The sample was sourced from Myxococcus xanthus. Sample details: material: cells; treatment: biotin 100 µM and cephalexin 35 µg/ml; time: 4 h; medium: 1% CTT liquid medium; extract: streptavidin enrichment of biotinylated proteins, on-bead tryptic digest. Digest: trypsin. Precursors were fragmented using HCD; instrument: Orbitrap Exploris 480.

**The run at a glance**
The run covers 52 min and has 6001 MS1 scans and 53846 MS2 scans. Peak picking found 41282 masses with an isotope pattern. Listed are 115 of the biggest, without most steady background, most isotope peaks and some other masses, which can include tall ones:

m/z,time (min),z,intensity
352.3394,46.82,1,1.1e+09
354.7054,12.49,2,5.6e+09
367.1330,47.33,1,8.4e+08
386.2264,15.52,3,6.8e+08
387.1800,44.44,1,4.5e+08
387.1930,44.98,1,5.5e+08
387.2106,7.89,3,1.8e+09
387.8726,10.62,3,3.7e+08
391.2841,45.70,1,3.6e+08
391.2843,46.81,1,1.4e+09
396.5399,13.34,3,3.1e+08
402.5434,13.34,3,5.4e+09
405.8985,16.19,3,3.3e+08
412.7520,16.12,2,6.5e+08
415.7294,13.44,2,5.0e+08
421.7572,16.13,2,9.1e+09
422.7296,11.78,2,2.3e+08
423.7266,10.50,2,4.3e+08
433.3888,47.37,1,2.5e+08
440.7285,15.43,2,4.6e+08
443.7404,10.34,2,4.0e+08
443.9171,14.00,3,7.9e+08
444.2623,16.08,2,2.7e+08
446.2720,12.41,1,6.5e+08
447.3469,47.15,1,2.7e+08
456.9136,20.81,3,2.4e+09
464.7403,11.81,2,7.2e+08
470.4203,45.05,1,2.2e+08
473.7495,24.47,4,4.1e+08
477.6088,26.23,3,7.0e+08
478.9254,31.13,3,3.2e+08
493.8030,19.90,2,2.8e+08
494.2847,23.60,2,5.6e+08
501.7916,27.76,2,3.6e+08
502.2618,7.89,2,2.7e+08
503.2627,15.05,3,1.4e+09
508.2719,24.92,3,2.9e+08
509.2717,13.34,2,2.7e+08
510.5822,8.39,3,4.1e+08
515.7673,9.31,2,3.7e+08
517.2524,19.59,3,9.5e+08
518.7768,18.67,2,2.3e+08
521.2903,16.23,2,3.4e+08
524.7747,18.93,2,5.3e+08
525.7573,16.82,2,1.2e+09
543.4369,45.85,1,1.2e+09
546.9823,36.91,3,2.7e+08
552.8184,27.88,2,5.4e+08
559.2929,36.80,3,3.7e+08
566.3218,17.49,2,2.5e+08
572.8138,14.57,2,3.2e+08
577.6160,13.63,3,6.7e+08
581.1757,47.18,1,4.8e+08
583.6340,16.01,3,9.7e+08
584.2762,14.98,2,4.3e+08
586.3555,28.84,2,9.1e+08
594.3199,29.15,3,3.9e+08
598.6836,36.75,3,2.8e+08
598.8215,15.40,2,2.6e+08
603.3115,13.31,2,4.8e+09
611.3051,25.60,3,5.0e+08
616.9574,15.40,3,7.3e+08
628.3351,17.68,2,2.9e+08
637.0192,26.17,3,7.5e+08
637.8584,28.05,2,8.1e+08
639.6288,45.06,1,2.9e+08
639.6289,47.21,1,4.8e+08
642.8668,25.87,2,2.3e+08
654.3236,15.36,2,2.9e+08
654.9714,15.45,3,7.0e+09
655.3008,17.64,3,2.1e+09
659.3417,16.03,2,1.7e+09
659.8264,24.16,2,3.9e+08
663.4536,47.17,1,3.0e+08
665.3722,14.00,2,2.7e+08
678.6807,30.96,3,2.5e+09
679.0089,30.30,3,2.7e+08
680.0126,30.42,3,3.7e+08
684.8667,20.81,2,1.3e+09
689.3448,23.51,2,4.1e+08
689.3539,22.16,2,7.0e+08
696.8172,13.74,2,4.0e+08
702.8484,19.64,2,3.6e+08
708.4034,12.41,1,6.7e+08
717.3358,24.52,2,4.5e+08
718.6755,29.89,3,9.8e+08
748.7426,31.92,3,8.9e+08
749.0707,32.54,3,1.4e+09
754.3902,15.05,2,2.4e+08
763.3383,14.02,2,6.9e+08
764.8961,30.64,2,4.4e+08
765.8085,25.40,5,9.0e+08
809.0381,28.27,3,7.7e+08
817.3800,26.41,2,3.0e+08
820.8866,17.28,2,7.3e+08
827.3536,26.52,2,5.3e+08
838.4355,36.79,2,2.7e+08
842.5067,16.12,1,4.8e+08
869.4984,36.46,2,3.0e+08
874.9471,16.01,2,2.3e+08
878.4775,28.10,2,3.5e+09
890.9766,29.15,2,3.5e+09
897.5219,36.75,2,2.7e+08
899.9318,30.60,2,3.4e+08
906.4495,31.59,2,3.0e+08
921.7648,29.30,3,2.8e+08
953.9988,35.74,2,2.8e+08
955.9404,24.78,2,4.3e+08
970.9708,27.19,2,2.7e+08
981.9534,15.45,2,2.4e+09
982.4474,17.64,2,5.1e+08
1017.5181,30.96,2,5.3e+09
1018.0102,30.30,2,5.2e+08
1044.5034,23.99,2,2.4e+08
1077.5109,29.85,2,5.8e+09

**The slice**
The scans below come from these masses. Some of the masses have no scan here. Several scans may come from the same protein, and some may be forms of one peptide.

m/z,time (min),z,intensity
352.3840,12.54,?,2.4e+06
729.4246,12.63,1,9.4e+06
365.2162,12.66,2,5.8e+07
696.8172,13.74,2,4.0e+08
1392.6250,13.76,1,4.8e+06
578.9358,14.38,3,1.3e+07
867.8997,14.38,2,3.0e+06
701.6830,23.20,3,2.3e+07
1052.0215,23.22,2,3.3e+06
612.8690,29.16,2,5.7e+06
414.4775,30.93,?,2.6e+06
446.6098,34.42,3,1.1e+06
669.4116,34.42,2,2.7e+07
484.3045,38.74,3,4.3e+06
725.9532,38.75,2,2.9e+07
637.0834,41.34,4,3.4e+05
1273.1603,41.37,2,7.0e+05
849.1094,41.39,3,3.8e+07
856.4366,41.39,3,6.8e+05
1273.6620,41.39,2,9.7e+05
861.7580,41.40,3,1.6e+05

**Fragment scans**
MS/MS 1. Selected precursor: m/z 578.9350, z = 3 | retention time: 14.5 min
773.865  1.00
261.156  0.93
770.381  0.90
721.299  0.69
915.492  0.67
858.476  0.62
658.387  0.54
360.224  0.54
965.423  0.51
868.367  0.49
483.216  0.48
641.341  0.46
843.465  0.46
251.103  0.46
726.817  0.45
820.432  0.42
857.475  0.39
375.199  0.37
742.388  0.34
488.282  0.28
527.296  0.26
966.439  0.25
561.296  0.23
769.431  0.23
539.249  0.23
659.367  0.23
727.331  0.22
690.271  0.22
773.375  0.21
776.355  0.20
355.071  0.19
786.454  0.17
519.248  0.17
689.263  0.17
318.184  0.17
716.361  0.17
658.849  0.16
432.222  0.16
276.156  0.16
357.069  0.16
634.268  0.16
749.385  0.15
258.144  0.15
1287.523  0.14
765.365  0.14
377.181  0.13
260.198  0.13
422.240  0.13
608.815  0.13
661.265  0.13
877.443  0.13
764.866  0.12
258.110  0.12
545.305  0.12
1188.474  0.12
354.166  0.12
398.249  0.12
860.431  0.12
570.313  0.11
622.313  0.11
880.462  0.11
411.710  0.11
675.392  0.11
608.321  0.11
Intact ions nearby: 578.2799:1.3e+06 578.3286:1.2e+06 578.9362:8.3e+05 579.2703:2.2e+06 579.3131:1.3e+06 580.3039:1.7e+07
Candidate: ADRLANEPFSDQDEK, secure, 99%
From: diguanylate cyclase (MXAN_3705, Q1D632)
Explained peaks:
y2 276.156
y4 519.248
y5 634.268
y6 721.299
y7 868.367
y8 965.423
y8^2 483.216
b5 527.296
b6 641.341
b7 770.381
y2-H2O 258.144
b7-NH3^2 377.181
a7 742.388
internal PFSDQD 690.271

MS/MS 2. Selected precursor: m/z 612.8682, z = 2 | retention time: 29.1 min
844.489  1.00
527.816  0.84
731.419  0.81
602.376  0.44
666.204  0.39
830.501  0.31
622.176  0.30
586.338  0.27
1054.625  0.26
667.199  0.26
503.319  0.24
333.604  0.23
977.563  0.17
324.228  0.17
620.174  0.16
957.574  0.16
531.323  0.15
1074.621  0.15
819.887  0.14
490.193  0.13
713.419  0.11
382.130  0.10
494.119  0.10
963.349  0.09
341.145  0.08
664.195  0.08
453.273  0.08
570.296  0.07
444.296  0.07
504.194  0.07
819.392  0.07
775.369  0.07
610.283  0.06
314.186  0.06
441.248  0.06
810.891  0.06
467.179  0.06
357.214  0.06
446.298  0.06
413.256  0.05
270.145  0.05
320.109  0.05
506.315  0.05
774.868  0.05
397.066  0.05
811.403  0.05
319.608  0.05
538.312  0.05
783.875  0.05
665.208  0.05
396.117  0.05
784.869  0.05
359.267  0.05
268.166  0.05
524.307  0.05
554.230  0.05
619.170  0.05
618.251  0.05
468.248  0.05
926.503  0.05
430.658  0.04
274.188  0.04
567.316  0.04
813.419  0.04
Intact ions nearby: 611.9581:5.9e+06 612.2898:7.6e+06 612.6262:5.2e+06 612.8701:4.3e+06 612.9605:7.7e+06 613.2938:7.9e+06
Candidate: AVPILEASGLVR, secure, 99%
From: diguanylate cyclase (MXAN_3705, Q1D632)
Explained peaks:
y2 274.188
y4 444.296
y5 531.323
y8 844.489
y9 957.574
y10 1054.625
y10^2 527.816
b3 268.166
internal PIL 324.228
internal SGLV 357.214
internal PILE 453.273
internal PILEA 524.307

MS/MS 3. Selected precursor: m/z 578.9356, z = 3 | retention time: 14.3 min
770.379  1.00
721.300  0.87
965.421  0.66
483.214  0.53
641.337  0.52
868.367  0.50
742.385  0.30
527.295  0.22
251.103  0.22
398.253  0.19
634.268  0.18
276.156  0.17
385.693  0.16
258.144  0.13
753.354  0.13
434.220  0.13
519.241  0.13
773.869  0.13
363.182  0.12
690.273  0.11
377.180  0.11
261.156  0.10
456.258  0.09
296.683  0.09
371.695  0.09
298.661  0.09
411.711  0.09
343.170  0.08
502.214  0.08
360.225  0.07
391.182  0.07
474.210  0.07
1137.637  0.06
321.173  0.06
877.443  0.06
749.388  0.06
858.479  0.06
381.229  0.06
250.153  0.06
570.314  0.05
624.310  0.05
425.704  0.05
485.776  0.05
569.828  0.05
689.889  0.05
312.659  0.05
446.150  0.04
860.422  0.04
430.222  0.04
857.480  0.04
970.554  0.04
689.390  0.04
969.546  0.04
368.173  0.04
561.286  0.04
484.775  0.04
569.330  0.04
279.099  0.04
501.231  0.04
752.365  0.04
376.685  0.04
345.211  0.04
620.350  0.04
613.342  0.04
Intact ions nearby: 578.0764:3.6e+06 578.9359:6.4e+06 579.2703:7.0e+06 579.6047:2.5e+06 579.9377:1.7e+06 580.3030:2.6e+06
The same precursor as scan 1 and at about the same time. The peaks in common include scan 1's b7, y2, y4, y5, y6, y7, y8 and y8^2.
Candidate: ADRLANEPFSDQDEK, secure, 99%
From: diguanylate cyclase (MXAN_3705, Q1D632)
Explained peaks:
y2 276.156
y3 391.182
y4 519.241
y5 634.268
y6 721.300
y7 868.367
y8 965.421
y8^2 483.214
b3 343.170
b4 456.258
b5 527.295
b6 641.337
b6^2 321.173
b7 770.379
b7^2 385.693
b8^2 434.220
y2-H2O 258.144
y4-H2O 501.231
y4-NH3 502.214
y8-H2O^2 474.210
b6-NH3 624.310
b6-NH3^2 312.659
b7-H2O 752.365
b7-NH3 753.354
b7-H2O^2 376.685
b7-NH3^2 377.180
b8-NH3^2 425.704
a6 613.342
a7 742.385
internal SDQD 446.150
internal PFSDQD 690.273

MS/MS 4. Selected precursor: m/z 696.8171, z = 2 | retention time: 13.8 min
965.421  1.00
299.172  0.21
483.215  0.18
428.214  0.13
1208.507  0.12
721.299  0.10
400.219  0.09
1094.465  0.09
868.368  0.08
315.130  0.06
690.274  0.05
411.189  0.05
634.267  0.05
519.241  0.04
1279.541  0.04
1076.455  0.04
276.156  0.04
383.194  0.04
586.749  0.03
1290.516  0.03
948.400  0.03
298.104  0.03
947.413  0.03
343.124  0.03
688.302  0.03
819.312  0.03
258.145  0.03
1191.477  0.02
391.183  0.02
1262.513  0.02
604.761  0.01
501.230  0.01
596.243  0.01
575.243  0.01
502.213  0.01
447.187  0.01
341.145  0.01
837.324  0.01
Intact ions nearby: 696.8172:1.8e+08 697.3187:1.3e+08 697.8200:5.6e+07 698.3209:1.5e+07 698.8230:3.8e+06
Relative to scan 1, this peptide measures about 342.16 Da lighter. The peaks in common include scan 1's y2, y4, y5, y6, y7, y8 and y8^2. Moved by the same mass: scan 1's b6 to 299.172 (b3 here), b7 to 428.214 (b4 here).
Candidate: LANEPFSDQDEK, secure, 99%
From: diguanylate cyclase (MXAN_3705, Q1D632)
Explained peaks:
y2 276.156
y3 391.183
y4 519.241
y5 634.267
y6 721.299
y7 868.368
y8 965.421
y8^2 483.215
y9 1094.465
y10 1208.507
y10^2 604.761
y11 1279.541
b3 299.172
b4 428.214
y2-H2O 258.145
y4-H2O 501.230
y4-NH3 502.213
y8-H2O 947.413
y8-NH3 948.400
y9-H2O 1076.455
y10-NH3 1191.477
y10-NH3^2 596.243
y11-NH3 1262.513
b4-NH3 411.189
a4 400.219
precursor-NH3^2 688.302
internal ANE 315.130
internal NEP 341.145
internal PFSD 447.187
internal PFSDQ 575.243
internal PFSDQD 690.274

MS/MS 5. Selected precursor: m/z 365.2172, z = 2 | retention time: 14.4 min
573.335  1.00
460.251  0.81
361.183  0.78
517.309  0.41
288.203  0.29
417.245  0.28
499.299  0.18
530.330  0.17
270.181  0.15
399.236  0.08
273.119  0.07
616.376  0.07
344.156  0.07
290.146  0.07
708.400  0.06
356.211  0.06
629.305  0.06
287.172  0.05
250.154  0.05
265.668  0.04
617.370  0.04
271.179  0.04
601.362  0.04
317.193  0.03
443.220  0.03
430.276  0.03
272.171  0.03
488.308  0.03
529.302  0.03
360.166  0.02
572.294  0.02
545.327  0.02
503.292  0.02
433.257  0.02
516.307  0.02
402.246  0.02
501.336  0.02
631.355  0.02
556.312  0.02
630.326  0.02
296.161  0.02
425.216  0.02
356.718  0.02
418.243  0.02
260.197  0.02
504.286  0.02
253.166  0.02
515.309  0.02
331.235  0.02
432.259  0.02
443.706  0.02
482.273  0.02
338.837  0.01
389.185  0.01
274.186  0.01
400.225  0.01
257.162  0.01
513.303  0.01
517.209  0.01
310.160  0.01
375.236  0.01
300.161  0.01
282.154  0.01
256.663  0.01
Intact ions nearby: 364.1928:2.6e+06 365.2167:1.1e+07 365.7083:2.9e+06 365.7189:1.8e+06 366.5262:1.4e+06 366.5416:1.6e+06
Candidate: GVLVADR, favoured, 70%; alternatively something unlisted, outside chance, 30%
From: diguanylate cyclase (MXAN_3705, Q1D632), if the peptide is right
Explained peaks:
y2 290.146
y3 361.183
y4 460.251
y5 573.335
y5^2 287.172
b3 270.181
y2-NH3 273.119
y3-NH3 344.156
y4-NH3 443.220
y5-NH3 556.312
precursor-H2O^2 356.211

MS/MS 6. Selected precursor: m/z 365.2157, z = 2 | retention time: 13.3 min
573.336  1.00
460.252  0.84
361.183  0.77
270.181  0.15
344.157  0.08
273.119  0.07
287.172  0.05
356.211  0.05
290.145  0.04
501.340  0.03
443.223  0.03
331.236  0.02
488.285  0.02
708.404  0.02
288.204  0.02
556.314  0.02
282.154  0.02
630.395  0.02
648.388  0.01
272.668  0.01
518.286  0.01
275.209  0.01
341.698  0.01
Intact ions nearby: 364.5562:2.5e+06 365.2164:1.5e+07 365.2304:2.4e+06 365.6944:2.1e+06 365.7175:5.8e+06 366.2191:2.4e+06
Candidate: GVLVADR, probable, 90%
From: diguanylate cyclase (MXAN_3705, Q1D632)
Explained peaks:
y2 290.145
y3 361.183
y4 460.252
y5 573.336
y5^2 287.172
b3 270.181
y2-NH3 273.119
y3-NH3 344.157
y4-NH3 443.223
y5-NH3 556.314
precursor-H2O^2 356.211

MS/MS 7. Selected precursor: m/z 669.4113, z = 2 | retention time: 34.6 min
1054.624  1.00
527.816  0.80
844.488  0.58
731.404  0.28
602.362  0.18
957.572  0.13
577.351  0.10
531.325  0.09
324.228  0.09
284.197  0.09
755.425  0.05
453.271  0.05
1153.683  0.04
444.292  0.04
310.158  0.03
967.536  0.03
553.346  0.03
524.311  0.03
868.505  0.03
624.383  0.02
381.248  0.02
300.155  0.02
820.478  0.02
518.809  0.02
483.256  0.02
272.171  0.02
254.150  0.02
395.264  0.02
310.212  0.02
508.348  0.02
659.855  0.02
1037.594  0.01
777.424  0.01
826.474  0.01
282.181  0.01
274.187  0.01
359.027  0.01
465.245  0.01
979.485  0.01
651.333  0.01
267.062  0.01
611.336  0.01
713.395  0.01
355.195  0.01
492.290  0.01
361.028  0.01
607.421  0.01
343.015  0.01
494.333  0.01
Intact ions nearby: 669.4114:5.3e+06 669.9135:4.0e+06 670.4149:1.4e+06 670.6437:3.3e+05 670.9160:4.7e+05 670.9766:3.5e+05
Compared with scan 2, this peptide measures about 113.09 Da heavier. The peaks in common include that scan's y2, y4, y5, y8, y9, y10 and y10^2. Shifted by that mass: scan 2's b3 to 381.248 (b4 here).
Candidate: LAVPILEASGLVR, secure, 99%
From: diguanylate cyclase (MXAN_3705, Q1D632)
Explained peaks:
y2 274.187
y4 444.292
y5 531.325
y6 602.362
y7 731.404
y8 844.488
y9 957.572
y10 1054.624
y10^2 527.816
y11 1153.683
y11^2 577.351
b3 284.197
b4 381.248
b5 494.333
b6 607.421
y7-H2O 713.395
y8-H2O 826.474
y10-NH3 1037.594
y10-H2O^2 518.809
internal VPI 310.212
internal PIL 324.228
internal PILE 453.271
internal PILEA 524.311
internal PILEAS 611.336

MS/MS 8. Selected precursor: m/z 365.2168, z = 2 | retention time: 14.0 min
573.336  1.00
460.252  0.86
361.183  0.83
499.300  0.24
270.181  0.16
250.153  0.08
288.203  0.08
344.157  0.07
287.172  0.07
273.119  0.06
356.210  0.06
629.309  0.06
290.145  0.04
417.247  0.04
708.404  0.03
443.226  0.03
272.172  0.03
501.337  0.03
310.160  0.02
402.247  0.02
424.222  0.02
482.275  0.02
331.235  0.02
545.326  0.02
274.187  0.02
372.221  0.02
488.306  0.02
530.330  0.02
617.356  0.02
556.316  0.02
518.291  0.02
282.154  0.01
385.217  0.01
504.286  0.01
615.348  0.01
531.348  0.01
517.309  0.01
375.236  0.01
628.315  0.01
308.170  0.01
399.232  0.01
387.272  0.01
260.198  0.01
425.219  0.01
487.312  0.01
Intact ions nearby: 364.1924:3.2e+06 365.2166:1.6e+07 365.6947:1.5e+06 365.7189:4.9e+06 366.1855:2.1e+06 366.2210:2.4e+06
The same precursor as scan 6. Recurring here: that scan's b3, y2, y3, y4, y5 and y5^2.
Candidate: GVLVADR, probable, 85%; alternatively something unlisted, outside chance, 15%
From: diguanylate cyclase (MXAN_3705, Q1D632)
Explained peaks:
y2 290.145
y3 361.183
y4 460.252
y5 573.336
y5^2 287.172
b3 270.181
y2-NH3 273.119
y3-NH3 344.157
y4-NH3 443.226
precursor-H2O^2 356.210

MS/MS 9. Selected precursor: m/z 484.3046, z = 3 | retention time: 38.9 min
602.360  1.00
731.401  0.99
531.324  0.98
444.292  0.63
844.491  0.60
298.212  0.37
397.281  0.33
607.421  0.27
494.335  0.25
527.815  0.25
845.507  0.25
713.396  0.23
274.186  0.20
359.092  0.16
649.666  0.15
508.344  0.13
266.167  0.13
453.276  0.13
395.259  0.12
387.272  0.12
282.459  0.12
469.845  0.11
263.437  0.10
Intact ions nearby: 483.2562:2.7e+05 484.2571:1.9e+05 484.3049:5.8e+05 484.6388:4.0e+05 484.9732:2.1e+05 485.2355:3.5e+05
Against scan 7, the neutral mass is about 113.08 Da heavier. The peaks in common include scan 7's y2, y4, y5, y6, y7, y8 and y10^2. Shifted by that mass: that scan's b3 to 397.281 (b4 here), b4 to 494.335 (b5 here), b5 to 607.421 (b6 here).
Candidate: LLAVPILEASGLVR, secure, 99%
From: diguanylate cyclase (MXAN_3705, Q1D632)
Explained peaks:
y2 274.186
y3 387.272
y4 444.292
y5 531.324
y5^2 266.167
y6 602.360
y7 731.401
y8 844.491
y10^2 527.815
b3 298.212
b4 397.281
b5 494.335
b6 607.421
y7-H2O 713.396

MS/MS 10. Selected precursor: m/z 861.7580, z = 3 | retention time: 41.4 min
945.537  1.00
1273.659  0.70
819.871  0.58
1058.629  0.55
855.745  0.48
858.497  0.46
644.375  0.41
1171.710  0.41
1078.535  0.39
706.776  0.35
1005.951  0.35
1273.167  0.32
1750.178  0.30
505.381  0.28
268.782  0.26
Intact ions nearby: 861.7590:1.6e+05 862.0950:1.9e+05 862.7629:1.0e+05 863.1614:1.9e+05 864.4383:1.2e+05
Candidate: LANEPFSDQDEKLLSTIAGEVLR with a calcium ion in place of two protons (+37.947 Da); the site is not settled, uncertain, 40%; alternatively something unlisted, uncertain, 60%
From: diguanylate cyclase (MXAN_3705, Q1D632), if the peptide is right
Explained peaks:
y6 644.375
y8 858.497
y9 945.537
y10 1058.629
y11 1171.710
y19^2 1078.535
b12^2 706.776
b14^2 819.871
b18^2 1005.951
precursor-H2O^3 855.745

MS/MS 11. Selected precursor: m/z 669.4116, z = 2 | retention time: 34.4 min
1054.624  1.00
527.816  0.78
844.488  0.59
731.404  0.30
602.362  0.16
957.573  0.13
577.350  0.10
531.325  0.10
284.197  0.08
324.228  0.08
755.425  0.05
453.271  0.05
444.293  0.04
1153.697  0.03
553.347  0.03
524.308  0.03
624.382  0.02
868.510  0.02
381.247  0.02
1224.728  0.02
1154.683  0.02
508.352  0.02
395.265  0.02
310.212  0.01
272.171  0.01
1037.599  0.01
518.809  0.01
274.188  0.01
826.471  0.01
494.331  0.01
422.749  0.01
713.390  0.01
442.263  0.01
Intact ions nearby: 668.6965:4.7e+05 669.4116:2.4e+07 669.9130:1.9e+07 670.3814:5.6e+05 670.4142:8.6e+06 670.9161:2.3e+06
Same precursor as scan 7 and at about the same time. The peaks in common include that scan's y6, y7, y8, y9, y10, y10^2, y11 and y11^2.
Candidate: LAVPILEASGLVR, secure, 99%
From: diguanylate cyclase (MXAN_3705, Q1D632)
Explained peaks:
y2 274.188
y4 444.293
y5 531.325
y6 602.362
y7 731.404
y8 844.488
y8^2 422.749
y9 957.573
y10 1054.624
y10^2 527.816
y11 1153.697
y11^2 577.350
y12 1224.728
b3 284.197
b4 381.247
b5 494.331
y7-H2O 713.390
y8-H2O 826.471
y10-NH3 1037.599
y10-H2O^2 518.809
internal VPI 310.212
internal PIL 324.228
internal PILE 453.271
internal PILEA 524.308

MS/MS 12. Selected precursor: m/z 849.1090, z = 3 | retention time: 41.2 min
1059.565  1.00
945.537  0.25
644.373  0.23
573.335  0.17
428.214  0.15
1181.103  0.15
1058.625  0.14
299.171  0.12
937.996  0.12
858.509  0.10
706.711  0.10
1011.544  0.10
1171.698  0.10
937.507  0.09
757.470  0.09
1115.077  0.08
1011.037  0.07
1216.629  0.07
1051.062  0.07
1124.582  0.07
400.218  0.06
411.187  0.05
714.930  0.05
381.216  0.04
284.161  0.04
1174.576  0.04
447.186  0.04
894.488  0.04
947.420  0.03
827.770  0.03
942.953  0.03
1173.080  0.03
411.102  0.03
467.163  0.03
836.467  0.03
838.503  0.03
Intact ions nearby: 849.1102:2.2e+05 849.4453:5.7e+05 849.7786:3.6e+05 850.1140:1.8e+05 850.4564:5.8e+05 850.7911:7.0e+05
Against scan 4, this peptide measures about 1152.69 Da heavier. Shared peaks include that scan's b3 and b4. Moved by the same mass, divided by the ion's charge: that scan's y8^2 to 1059.565 (y19^2 here), y10^2 to 1181.103 (y21^2 here).
Candidate: LANEPFSDQDEKLLSTIAGEVLR, secure, 99%
From: diguanylate cyclase (MXAN_3705, Q1D632)
Explained peaks:
y5 573.335
y6 644.373
y7 757.470
y8 858.509
y9 945.537
y10 1058.625
y11 1171.698
y13^2 714.930
y15^2 836.467
y17^2 937.507
y18^2 1011.037
y19^2 1059.565
y21^2 1181.103
y22^2 1216.629
b3 299.171
b4 428.214
y19-NH3^2 1051.062
y20-H2O^2 1115.077
b4-NH3 411.187
b17-NH3^2 942.953
a4 400.218
internal PFSD 447.186
y18^2 isotope 1011.544

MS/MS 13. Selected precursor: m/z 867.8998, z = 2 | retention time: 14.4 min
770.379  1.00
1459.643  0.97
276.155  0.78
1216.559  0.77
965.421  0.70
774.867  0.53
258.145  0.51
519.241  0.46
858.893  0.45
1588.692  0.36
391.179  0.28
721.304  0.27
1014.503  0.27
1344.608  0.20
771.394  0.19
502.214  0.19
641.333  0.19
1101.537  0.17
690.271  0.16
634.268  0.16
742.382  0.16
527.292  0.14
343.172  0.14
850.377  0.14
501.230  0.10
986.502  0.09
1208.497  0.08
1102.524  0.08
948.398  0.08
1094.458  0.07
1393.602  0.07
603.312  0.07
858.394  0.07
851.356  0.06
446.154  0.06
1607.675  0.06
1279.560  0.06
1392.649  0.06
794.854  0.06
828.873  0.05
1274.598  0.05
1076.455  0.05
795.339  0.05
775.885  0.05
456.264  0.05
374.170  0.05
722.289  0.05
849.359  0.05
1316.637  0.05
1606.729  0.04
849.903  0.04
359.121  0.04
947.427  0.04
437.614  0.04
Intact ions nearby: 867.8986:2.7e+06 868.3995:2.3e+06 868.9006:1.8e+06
Same neutral mass as scan 3, at another charge and at about the same time. Shared peaks include scan 3's b6, b7, y2, y3, y4, y5, y6 and y8.
Candidate: ADRLANEPFSDQDEK, secure, 99%
From: diguanylate cyclase (MXAN_3705, Q1D632)
Explained peaks:
y2 276.155
y3 391.179
y4 519.241
y5 634.268
y6 721.304
y8 965.421
y9 1094.458
y10 1208.497
y11 1279.560
y12 1392.649
y13^2 774.867
b3 343.172
b4 456.264
b5 527.292
b6 641.333
b7 770.379
b9 1014.503
b10 1101.537
b11 1216.559
b12 1344.608
b13 1459.643
b14 1588.692
b14^2 794.854
y2-H2O 258.145
y4-H2O 501.230
y4-NH3 502.214
y7-NH3 851.356
y8-H2O 947.427
y8-NH3 948.398
y9-H2O 1076.455
a7 742.382
a9 986.502
precursor-H2O^2 858.893
internal DQD 359.121
internal EPF 374.170
internal SDQD 446.154
internal PFSDQD 690.271

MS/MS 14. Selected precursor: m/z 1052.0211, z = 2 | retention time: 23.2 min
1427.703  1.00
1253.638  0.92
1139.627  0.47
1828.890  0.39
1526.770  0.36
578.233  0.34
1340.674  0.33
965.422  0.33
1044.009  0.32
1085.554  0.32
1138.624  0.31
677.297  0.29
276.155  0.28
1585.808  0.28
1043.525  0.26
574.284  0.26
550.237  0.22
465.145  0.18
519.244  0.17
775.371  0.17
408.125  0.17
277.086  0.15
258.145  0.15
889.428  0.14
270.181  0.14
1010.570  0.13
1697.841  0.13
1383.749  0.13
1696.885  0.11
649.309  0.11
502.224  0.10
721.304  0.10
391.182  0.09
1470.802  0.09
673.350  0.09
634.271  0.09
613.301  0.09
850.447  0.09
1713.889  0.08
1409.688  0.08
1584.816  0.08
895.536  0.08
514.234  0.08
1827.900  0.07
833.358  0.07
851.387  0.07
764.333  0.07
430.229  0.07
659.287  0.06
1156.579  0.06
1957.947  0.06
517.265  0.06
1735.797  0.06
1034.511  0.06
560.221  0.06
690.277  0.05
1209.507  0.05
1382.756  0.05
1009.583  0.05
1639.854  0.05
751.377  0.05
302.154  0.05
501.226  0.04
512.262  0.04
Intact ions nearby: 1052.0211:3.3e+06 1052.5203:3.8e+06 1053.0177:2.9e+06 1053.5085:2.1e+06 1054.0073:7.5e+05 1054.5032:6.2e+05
Compared with scan 13, the neutral mass is about 368.24 Da heavier. The peaks in common include that scan's y2, y3, y4, y5, y6 and y8. Shifted by that mass: that scan's b5 to 895.536 (b9 here), b6 to 1009.583 (b10 here), b7 to 1138.624 (b11 here), b9 to 1382.756 (b13 here), b11 to 1584.816 (b15 here).
Candidate: GVLVADRLANEPFSDQDEK, secure, 99%
From: diguanylate cyclase (MXAN_3705, Q1D632)
Explained peaks:
y2 276.155
y3 391.182
y4 519.244
y5 634.271
y6 721.304
y8 965.422
b3 270.181
b9 895.536
b10 1009.583
b11 1138.624
b13 1382.756
b15 1584.816
b17 1827.900
y2-H2O 258.145
y4-H2O 501.226
y4-NH3 502.224
precursor-NH3^2 1043.525
internal PFSDQD 690.277
Probably mixed in: M(+15.99)EMGLVSSPAPVSEVGSGPEK, charge 2, m/z 1052.50; its peaks: b2 277.086, b3 408.125, y4 430.229, b4 465.145, y5 517.265, y6 574.284, b5 578.233, y7 673.350, b6 677.297, b7 764.333, y9 889.428, y11 1085.554, y13 1253.638, y14 1340.674, y15 1427.703, y16 1526.770, y17 1639.854, y18 1696.885

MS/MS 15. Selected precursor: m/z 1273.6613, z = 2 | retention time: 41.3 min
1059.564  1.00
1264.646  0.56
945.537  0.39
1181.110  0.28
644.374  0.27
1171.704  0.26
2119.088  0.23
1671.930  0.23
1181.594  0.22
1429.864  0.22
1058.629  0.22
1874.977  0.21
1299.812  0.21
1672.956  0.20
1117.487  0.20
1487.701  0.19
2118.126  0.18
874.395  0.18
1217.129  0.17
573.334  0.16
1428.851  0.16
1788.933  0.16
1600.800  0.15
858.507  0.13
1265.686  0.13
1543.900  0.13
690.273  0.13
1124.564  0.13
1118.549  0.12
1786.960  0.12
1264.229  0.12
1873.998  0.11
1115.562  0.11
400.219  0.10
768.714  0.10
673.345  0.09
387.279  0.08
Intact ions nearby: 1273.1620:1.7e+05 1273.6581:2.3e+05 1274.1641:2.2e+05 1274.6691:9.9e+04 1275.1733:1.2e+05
Candidate: LANEPFSDQDEKLLSTIAGEVLR at M+1, secure, 99%
From: diguanylate cyclase (MXAN_3705, Q1D632)
Explained peaks:
y3 387.279
y5 573.334
y6 644.374
y8 858.507
y9 945.537
y10 1058.629
y11 1171.704
y12 1299.812
y13 1428.851
y14 1543.900
y15 1671.930
y16 1786.960
y17 1873.998
y19 2118.126
y19^2 1059.564
y21^2 1181.110
b8 874.395
b10 1117.487
b13 1487.701
b14 1600.800
y20-NH3^2 1115.562
precursor-NH3^2 1264.646
internal PFSDQD 690.273
y13 isotope 1429.864

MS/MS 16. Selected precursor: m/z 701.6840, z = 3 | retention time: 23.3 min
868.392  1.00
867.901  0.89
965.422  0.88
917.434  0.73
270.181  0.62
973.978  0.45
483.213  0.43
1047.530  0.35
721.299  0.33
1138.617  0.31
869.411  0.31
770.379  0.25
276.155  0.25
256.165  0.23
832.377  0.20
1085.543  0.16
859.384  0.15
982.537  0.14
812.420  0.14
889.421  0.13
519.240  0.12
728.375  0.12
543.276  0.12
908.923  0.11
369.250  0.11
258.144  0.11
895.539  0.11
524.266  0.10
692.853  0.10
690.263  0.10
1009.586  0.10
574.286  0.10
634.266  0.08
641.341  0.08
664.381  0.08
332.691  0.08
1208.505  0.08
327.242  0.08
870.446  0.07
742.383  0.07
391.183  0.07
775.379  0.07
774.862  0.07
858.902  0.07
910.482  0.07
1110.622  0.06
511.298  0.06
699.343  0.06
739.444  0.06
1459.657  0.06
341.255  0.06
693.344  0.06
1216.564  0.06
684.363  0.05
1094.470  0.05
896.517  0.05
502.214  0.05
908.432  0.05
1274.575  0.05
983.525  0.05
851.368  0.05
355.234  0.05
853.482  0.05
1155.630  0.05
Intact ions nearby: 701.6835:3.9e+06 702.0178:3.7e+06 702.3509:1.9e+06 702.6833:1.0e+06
The same neutral mass as scan 14, in a different charge state and at about the same time. Shared peaks include scan 14's b10, b11, y2, y3, y4, y5, y6 and y8.
Candidate: GVLVADRLANEPFSDQDEK, secure, 99%
From: diguanylate cyclase (MXAN_3705, Q1D632)
Explained peaks:
y2 276.155
y3 391.183
y4 519.240
y5 634.266
y6 721.299
y8 965.422
y8^2 483.213
y9 1094.470
y10 1208.505
y13^2 774.862
y14^2 832.377
y15^2 867.901
y16^2 917.434
y17^2 973.978
b3 270.181
b4 369.250
b9 895.539
b10 1009.586
b11 1138.617
y2-H2O 258.144
y4-NH3 502.214
y15-H2O^2 858.902
y15-NH3^2 859.384
y16-H2O^2 908.432
y16-NH3^2 908.923
a4 341.255
a11 1110.622
Probably mixed in: M(+15.99)EMGLVSSPAPVSEVGSGPEK, charge 3, m/z 702.00; its peaks: y6 574.286, b8 851.368, y9 889.421, y11 1085.543

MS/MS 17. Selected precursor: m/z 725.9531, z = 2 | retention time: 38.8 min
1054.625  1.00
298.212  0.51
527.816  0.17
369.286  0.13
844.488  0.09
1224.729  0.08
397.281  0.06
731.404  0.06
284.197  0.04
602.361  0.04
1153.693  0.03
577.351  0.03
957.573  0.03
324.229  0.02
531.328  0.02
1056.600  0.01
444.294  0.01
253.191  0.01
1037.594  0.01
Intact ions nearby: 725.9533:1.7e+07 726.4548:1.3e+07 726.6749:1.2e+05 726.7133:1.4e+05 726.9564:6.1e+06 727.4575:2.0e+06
The same neutral mass as scan 9, at another charge and at about the same time. Shared peaks include that scan's b3, b4, y4, y5, y6, y7, y8 and y10^2.
Candidate: LLAVPILEASGLVR, secure, 99%
From: diguanylate cyclase (MXAN_3705, Q1D632)
Explained peaks:
y4 444.294
y5 531.328
y6 602.361
y7 731.404
y8 844.488
y9 957.573
y10 1054.625
y10^2 527.816
y11 1153.693
y11^2 577.351
y12 1224.729
b3 298.212
b4 397.281
y10-NH3 1037.594
a4 369.286
internal LAV 284.197
internal PIL 324.229

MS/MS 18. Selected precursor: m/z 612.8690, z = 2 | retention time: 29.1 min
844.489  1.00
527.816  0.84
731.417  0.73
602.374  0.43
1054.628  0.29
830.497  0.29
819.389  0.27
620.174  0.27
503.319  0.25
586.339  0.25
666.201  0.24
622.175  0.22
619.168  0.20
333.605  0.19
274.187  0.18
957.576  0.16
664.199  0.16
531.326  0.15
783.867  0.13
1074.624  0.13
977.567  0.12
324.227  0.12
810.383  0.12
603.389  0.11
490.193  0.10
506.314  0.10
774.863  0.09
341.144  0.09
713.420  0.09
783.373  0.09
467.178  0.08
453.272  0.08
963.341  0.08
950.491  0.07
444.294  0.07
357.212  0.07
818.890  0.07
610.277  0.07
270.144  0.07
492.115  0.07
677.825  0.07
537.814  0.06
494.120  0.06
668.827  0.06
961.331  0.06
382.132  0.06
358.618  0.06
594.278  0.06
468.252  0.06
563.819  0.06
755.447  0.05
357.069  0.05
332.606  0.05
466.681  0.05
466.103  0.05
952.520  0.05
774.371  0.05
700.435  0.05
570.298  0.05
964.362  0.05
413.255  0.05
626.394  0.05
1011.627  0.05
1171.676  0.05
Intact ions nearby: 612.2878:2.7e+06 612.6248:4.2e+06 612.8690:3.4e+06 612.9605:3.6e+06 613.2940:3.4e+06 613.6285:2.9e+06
Same precursor as scan 2 and at about the same time. Shared peaks include scan 2's y2, y4, y5, y8, y9, y10 and y10^2.
Candidate: AVPILEASGLVR, secure, 99%
From: diguanylate cyclase (MXAN_3705, Q1D632)
Explained peaks:
y2 274.187
y4 444.294
y5 531.326
y6 602.374
y7 731.417
y8 844.489
y9 957.576
y10 1054.628
y10^2 527.816
internal PIL 324.227
internal SGLV 357.212
internal PILE 453.272

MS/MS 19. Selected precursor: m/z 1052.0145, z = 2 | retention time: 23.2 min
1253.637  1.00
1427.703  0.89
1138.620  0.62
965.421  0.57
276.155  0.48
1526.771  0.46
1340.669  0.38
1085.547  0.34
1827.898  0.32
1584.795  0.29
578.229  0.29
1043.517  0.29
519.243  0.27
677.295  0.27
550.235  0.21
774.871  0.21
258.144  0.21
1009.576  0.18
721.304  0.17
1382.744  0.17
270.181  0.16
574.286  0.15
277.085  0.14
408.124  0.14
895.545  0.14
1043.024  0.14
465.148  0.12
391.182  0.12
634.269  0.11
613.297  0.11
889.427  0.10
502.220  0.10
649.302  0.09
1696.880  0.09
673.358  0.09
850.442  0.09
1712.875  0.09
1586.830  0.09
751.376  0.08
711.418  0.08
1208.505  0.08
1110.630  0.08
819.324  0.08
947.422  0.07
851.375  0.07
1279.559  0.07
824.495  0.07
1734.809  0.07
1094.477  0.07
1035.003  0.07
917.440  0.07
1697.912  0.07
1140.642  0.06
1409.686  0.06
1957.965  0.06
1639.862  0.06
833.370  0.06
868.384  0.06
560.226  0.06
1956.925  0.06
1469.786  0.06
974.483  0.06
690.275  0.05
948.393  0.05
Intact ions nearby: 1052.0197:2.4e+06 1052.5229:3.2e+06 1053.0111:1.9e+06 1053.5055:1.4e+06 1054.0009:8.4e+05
The same precursor as scan 14 and at about the same time. Recurring here: scan 14's b15, b17, y2, y3, y4, y5, y6 and y8.
Candidate: GVLVADRLANEPFSDQDEK, probable, 90%
From: diguanylate cyclase (MXAN_3705, Q1D632)
Explained peaks:
y2 276.155
y3 391.182
y4 519.243
y5 634.269
y6 721.304
y7 868.384
y8 965.421
y9 1094.477
y10 1208.505
y11 1279.559
y13^2 774.871
y15 1734.809
y16^2 917.440
b3 270.181
b7 711.418
b8 824.495
b9 895.545
b10 1009.576
b11 1138.620
b13 1382.744
b14 1469.786
b15 1584.795
b16 1712.875
b17 1827.898
b18 1956.925
y2-H2O 258.144
y4-NH3 502.220
y8-H2O 947.422
y8-NH3 948.393
a11 1110.630
precursor-H2O^2 1043.024
precursor-NH3^2 1043.517
internal PFSDQD 690.275
Probably mixed in: M(+15.99)EMGLVSSPAPVSEVGSGPEK, charge 2, m/z 1052.50; its peaks: b2 277.085, b4 465.148, y6 574.286, y7 673.358, y9 889.427, y11 1085.547, y13 1253.637, y14 1340.669, y15 1427.703, y16 1526.771, y17 1639.862, y18 1696.880

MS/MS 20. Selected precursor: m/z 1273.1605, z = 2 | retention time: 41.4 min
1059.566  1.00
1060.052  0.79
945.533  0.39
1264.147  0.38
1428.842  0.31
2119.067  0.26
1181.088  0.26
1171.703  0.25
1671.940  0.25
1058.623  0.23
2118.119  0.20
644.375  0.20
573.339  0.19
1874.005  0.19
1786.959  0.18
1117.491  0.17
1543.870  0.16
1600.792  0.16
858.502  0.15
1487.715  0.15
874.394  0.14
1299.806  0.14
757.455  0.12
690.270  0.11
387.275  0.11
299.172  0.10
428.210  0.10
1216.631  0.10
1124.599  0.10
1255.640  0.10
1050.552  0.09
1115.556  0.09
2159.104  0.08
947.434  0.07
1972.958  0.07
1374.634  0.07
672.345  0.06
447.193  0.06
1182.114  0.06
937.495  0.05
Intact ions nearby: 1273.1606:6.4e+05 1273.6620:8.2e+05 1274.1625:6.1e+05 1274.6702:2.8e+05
The same neutral mass as scan 12, in a different charge state and at about the same time. Recurring here: scan 12's y8, y9, y10, y11, y17^2, y19^2, y21^2 and y22^2.
Candidate: LANEPFSDQDEKLLSTIAGEVLR, secure, 99%
From: diguanylate cyclase (MXAN_3705, Q1D632)
Explained peaks:
y3 387.275
y5 573.339
y6 644.375
y7 757.455
y8 858.502
y9 945.533
y10 1058.623
y11 1171.703
y12 1299.806
y13 1428.842
y14 1543.870
y15 1671.940
y16 1786.959
y17 1874.005
y17^2 937.495
y19 2118.119
y19^2 1059.566
y21^2 1181.088
y22^2 1216.631
b3 299.172
b4 428.210
b6 672.345
b8 874.394
b10 1117.491
b12 1374.634
b13 1487.715
b14 1600.792
b18 1972.958
y19-H2O^2 1050.552
y20-NH3^2 1115.556
precursor-H2O^2 1264.147
internal PFSDQD 690.270

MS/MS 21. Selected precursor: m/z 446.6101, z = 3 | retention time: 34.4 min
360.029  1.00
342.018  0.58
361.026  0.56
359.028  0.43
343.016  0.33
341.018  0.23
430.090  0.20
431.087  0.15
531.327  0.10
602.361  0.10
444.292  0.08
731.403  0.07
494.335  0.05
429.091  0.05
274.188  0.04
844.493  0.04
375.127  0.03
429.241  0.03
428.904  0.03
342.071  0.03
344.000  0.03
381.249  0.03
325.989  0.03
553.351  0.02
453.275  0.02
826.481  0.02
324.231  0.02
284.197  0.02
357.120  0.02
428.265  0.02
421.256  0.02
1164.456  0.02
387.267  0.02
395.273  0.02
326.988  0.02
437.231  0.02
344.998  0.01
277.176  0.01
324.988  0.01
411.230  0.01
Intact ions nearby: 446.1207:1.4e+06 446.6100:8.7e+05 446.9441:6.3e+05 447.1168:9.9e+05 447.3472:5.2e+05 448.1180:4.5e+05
Same neutral mass as scan 11, at another charge and at about the same time. The peaks in common include that scan's b4, b5, y2, y4, y5, y6, y7 and y8.
Candidate: LAVPILEASGLVR, probable, 90%
From: diguanylate cyclase (MXAN_3705, Q1D632)
Explained peaks:
y2 274.188
y3 387.267
y4 444.292
y5 531.327
y6 602.361
y7 731.403
y8 844.493
b3 284.197
b4 381.249
b5 494.335
y8-H2O 826.481

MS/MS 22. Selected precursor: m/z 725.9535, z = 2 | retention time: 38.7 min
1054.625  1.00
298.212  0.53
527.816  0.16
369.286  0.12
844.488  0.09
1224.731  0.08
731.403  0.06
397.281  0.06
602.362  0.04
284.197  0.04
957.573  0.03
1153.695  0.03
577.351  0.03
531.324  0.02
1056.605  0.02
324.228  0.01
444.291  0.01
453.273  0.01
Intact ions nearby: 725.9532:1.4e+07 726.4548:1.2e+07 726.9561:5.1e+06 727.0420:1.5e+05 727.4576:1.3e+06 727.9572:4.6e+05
The same neutral mass as scan 9, at another charge and at about the same time. Recurring here: that scan's b3, b4, y4, y5, y6, y7, y8 and y10^2.
Candidate: LLAVPILEASGLVR, secure, 99%
From: diguanylate cyclase (MXAN_3705, Q1D632)
Explained peaks:
y4 444.291
y5 531.324
y6 602.362
y7 731.403
y8 844.488
y9 957.573
y10 1054.625
y10^2 527.816
y11 1153.695
y11^2 577.351
y12 1224.731
b3 298.212
b4 397.281
a4 369.286
internal LAV 284.197
internal PIL 324.228
internal PILE 453.273

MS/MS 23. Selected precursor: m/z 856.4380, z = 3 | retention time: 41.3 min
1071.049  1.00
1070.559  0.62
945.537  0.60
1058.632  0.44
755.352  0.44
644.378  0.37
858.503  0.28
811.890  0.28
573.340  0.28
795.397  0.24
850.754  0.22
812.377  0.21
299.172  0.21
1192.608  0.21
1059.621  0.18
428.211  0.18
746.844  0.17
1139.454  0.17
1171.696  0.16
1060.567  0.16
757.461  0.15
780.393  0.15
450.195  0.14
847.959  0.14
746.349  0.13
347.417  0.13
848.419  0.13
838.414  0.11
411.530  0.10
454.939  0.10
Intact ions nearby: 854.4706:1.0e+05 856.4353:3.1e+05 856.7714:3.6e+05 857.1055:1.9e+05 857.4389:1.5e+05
Candidate: LANEPFSDQDEKLLSTIAGEVLR plus a sodium ion in place of a proton (+21.982 Da), site not determined, uncertain, 40%; alternatively something unlisted, uncertain, 60%
From: diguanylate cyclase (MXAN_3705, Q1D632), if the peptide is right
Explained peaks:
y5 573.340
y6 644.378
y7 757.461
y8 858.503
y9 945.537
y10 1058.632
y11 1171.696
y19^2 1070.559
b3 299.172
b4 428.211
b10 1139.454
b13^2 755.352
b14^2 811.890
b13-H2O^2 746.349
b13-NH3^2 746.844
precursor-NH3^3 850.754

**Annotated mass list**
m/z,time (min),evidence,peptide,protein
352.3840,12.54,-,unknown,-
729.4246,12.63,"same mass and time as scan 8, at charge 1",GVLVADR,diguanylate cyclase (Q1D632)
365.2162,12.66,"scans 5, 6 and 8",GVLVADR,diguanylate cyclase (Q1D632)
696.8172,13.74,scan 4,LANEPFSDQDEK,diguanylate cyclase (Q1D632)
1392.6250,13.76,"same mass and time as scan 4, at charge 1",LANEPFSDQDEK,diguanylate cyclase (Q1D632)
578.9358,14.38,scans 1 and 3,ADRLANEPFSDQDEK,diguanylate cyclase (Q1D632)
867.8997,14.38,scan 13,ADRLANEPFSDQDEK,diguanylate cyclase (Q1D632)
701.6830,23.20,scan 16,GVLVADRLANEPFSDQDEK,diguanylate cyclase (Q1D632)
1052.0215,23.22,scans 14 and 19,GVLVADRLANEPFSDQDEK,diguanylate cyclase (Q1D632)
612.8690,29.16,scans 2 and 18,AVPILEASGLVR,diguanylate cyclase (Q1D632)
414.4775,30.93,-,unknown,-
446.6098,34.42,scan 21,LAVPILEASGLVR,diguanylate cyclase (Q1D632)
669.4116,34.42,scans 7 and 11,LAVPILEASGLVR,diguanylate cyclase (Q1D632)
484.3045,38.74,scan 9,LLAVPILEASGLVR,diguanylate cyclase (Q1D632)
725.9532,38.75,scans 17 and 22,LLAVPILEASGLVR,diguanylate cyclase (Q1D632)
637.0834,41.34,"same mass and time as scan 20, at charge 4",LANEPFSDQDEKLLSTIAGEVLR,diguanylate cyclase (Q1D632)
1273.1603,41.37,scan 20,LANEPFSDQDEKLLSTIAGEVLR,diguanylate cyclase (Q1D632)
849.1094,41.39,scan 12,LANEPFSDQDEKLLSTIAGEVLR,diguanylate cyclase (Q1D632)
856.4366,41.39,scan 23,"LANEPFSDQDEKLLSTIAGEVLR, carrying a sodium ion in place of a proton (+21.982 Da) at an undetermined site (only a guess)","diguanylate cyclase (Q1D632), if the peptide is right"
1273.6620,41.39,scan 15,LANEPFSDQDEKLLSTIAGEVLR at M+1,diguanylate cyclase (Q1D632)
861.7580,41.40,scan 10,LANEPFSDQDEKLLSTIAGEVLR with a calcium ion in place of two protons (+37.947 Da) (unlocalised) (only a guess),"diguanylate cyclase (Q1D632), if the peptide is right"

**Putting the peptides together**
- Scans 1, 2, 3, 4, 6, 7, 8, 9, 11, 12, 13, 14, 15, 16, 17, 18, 19, 20, 21 and 22: 8 peptides of diguanylate cyclase (MXAN_3705, Q1D632). These scans cover residues 302-345 of its 710 residues. Scans 5, 10 and 23 may belong here too.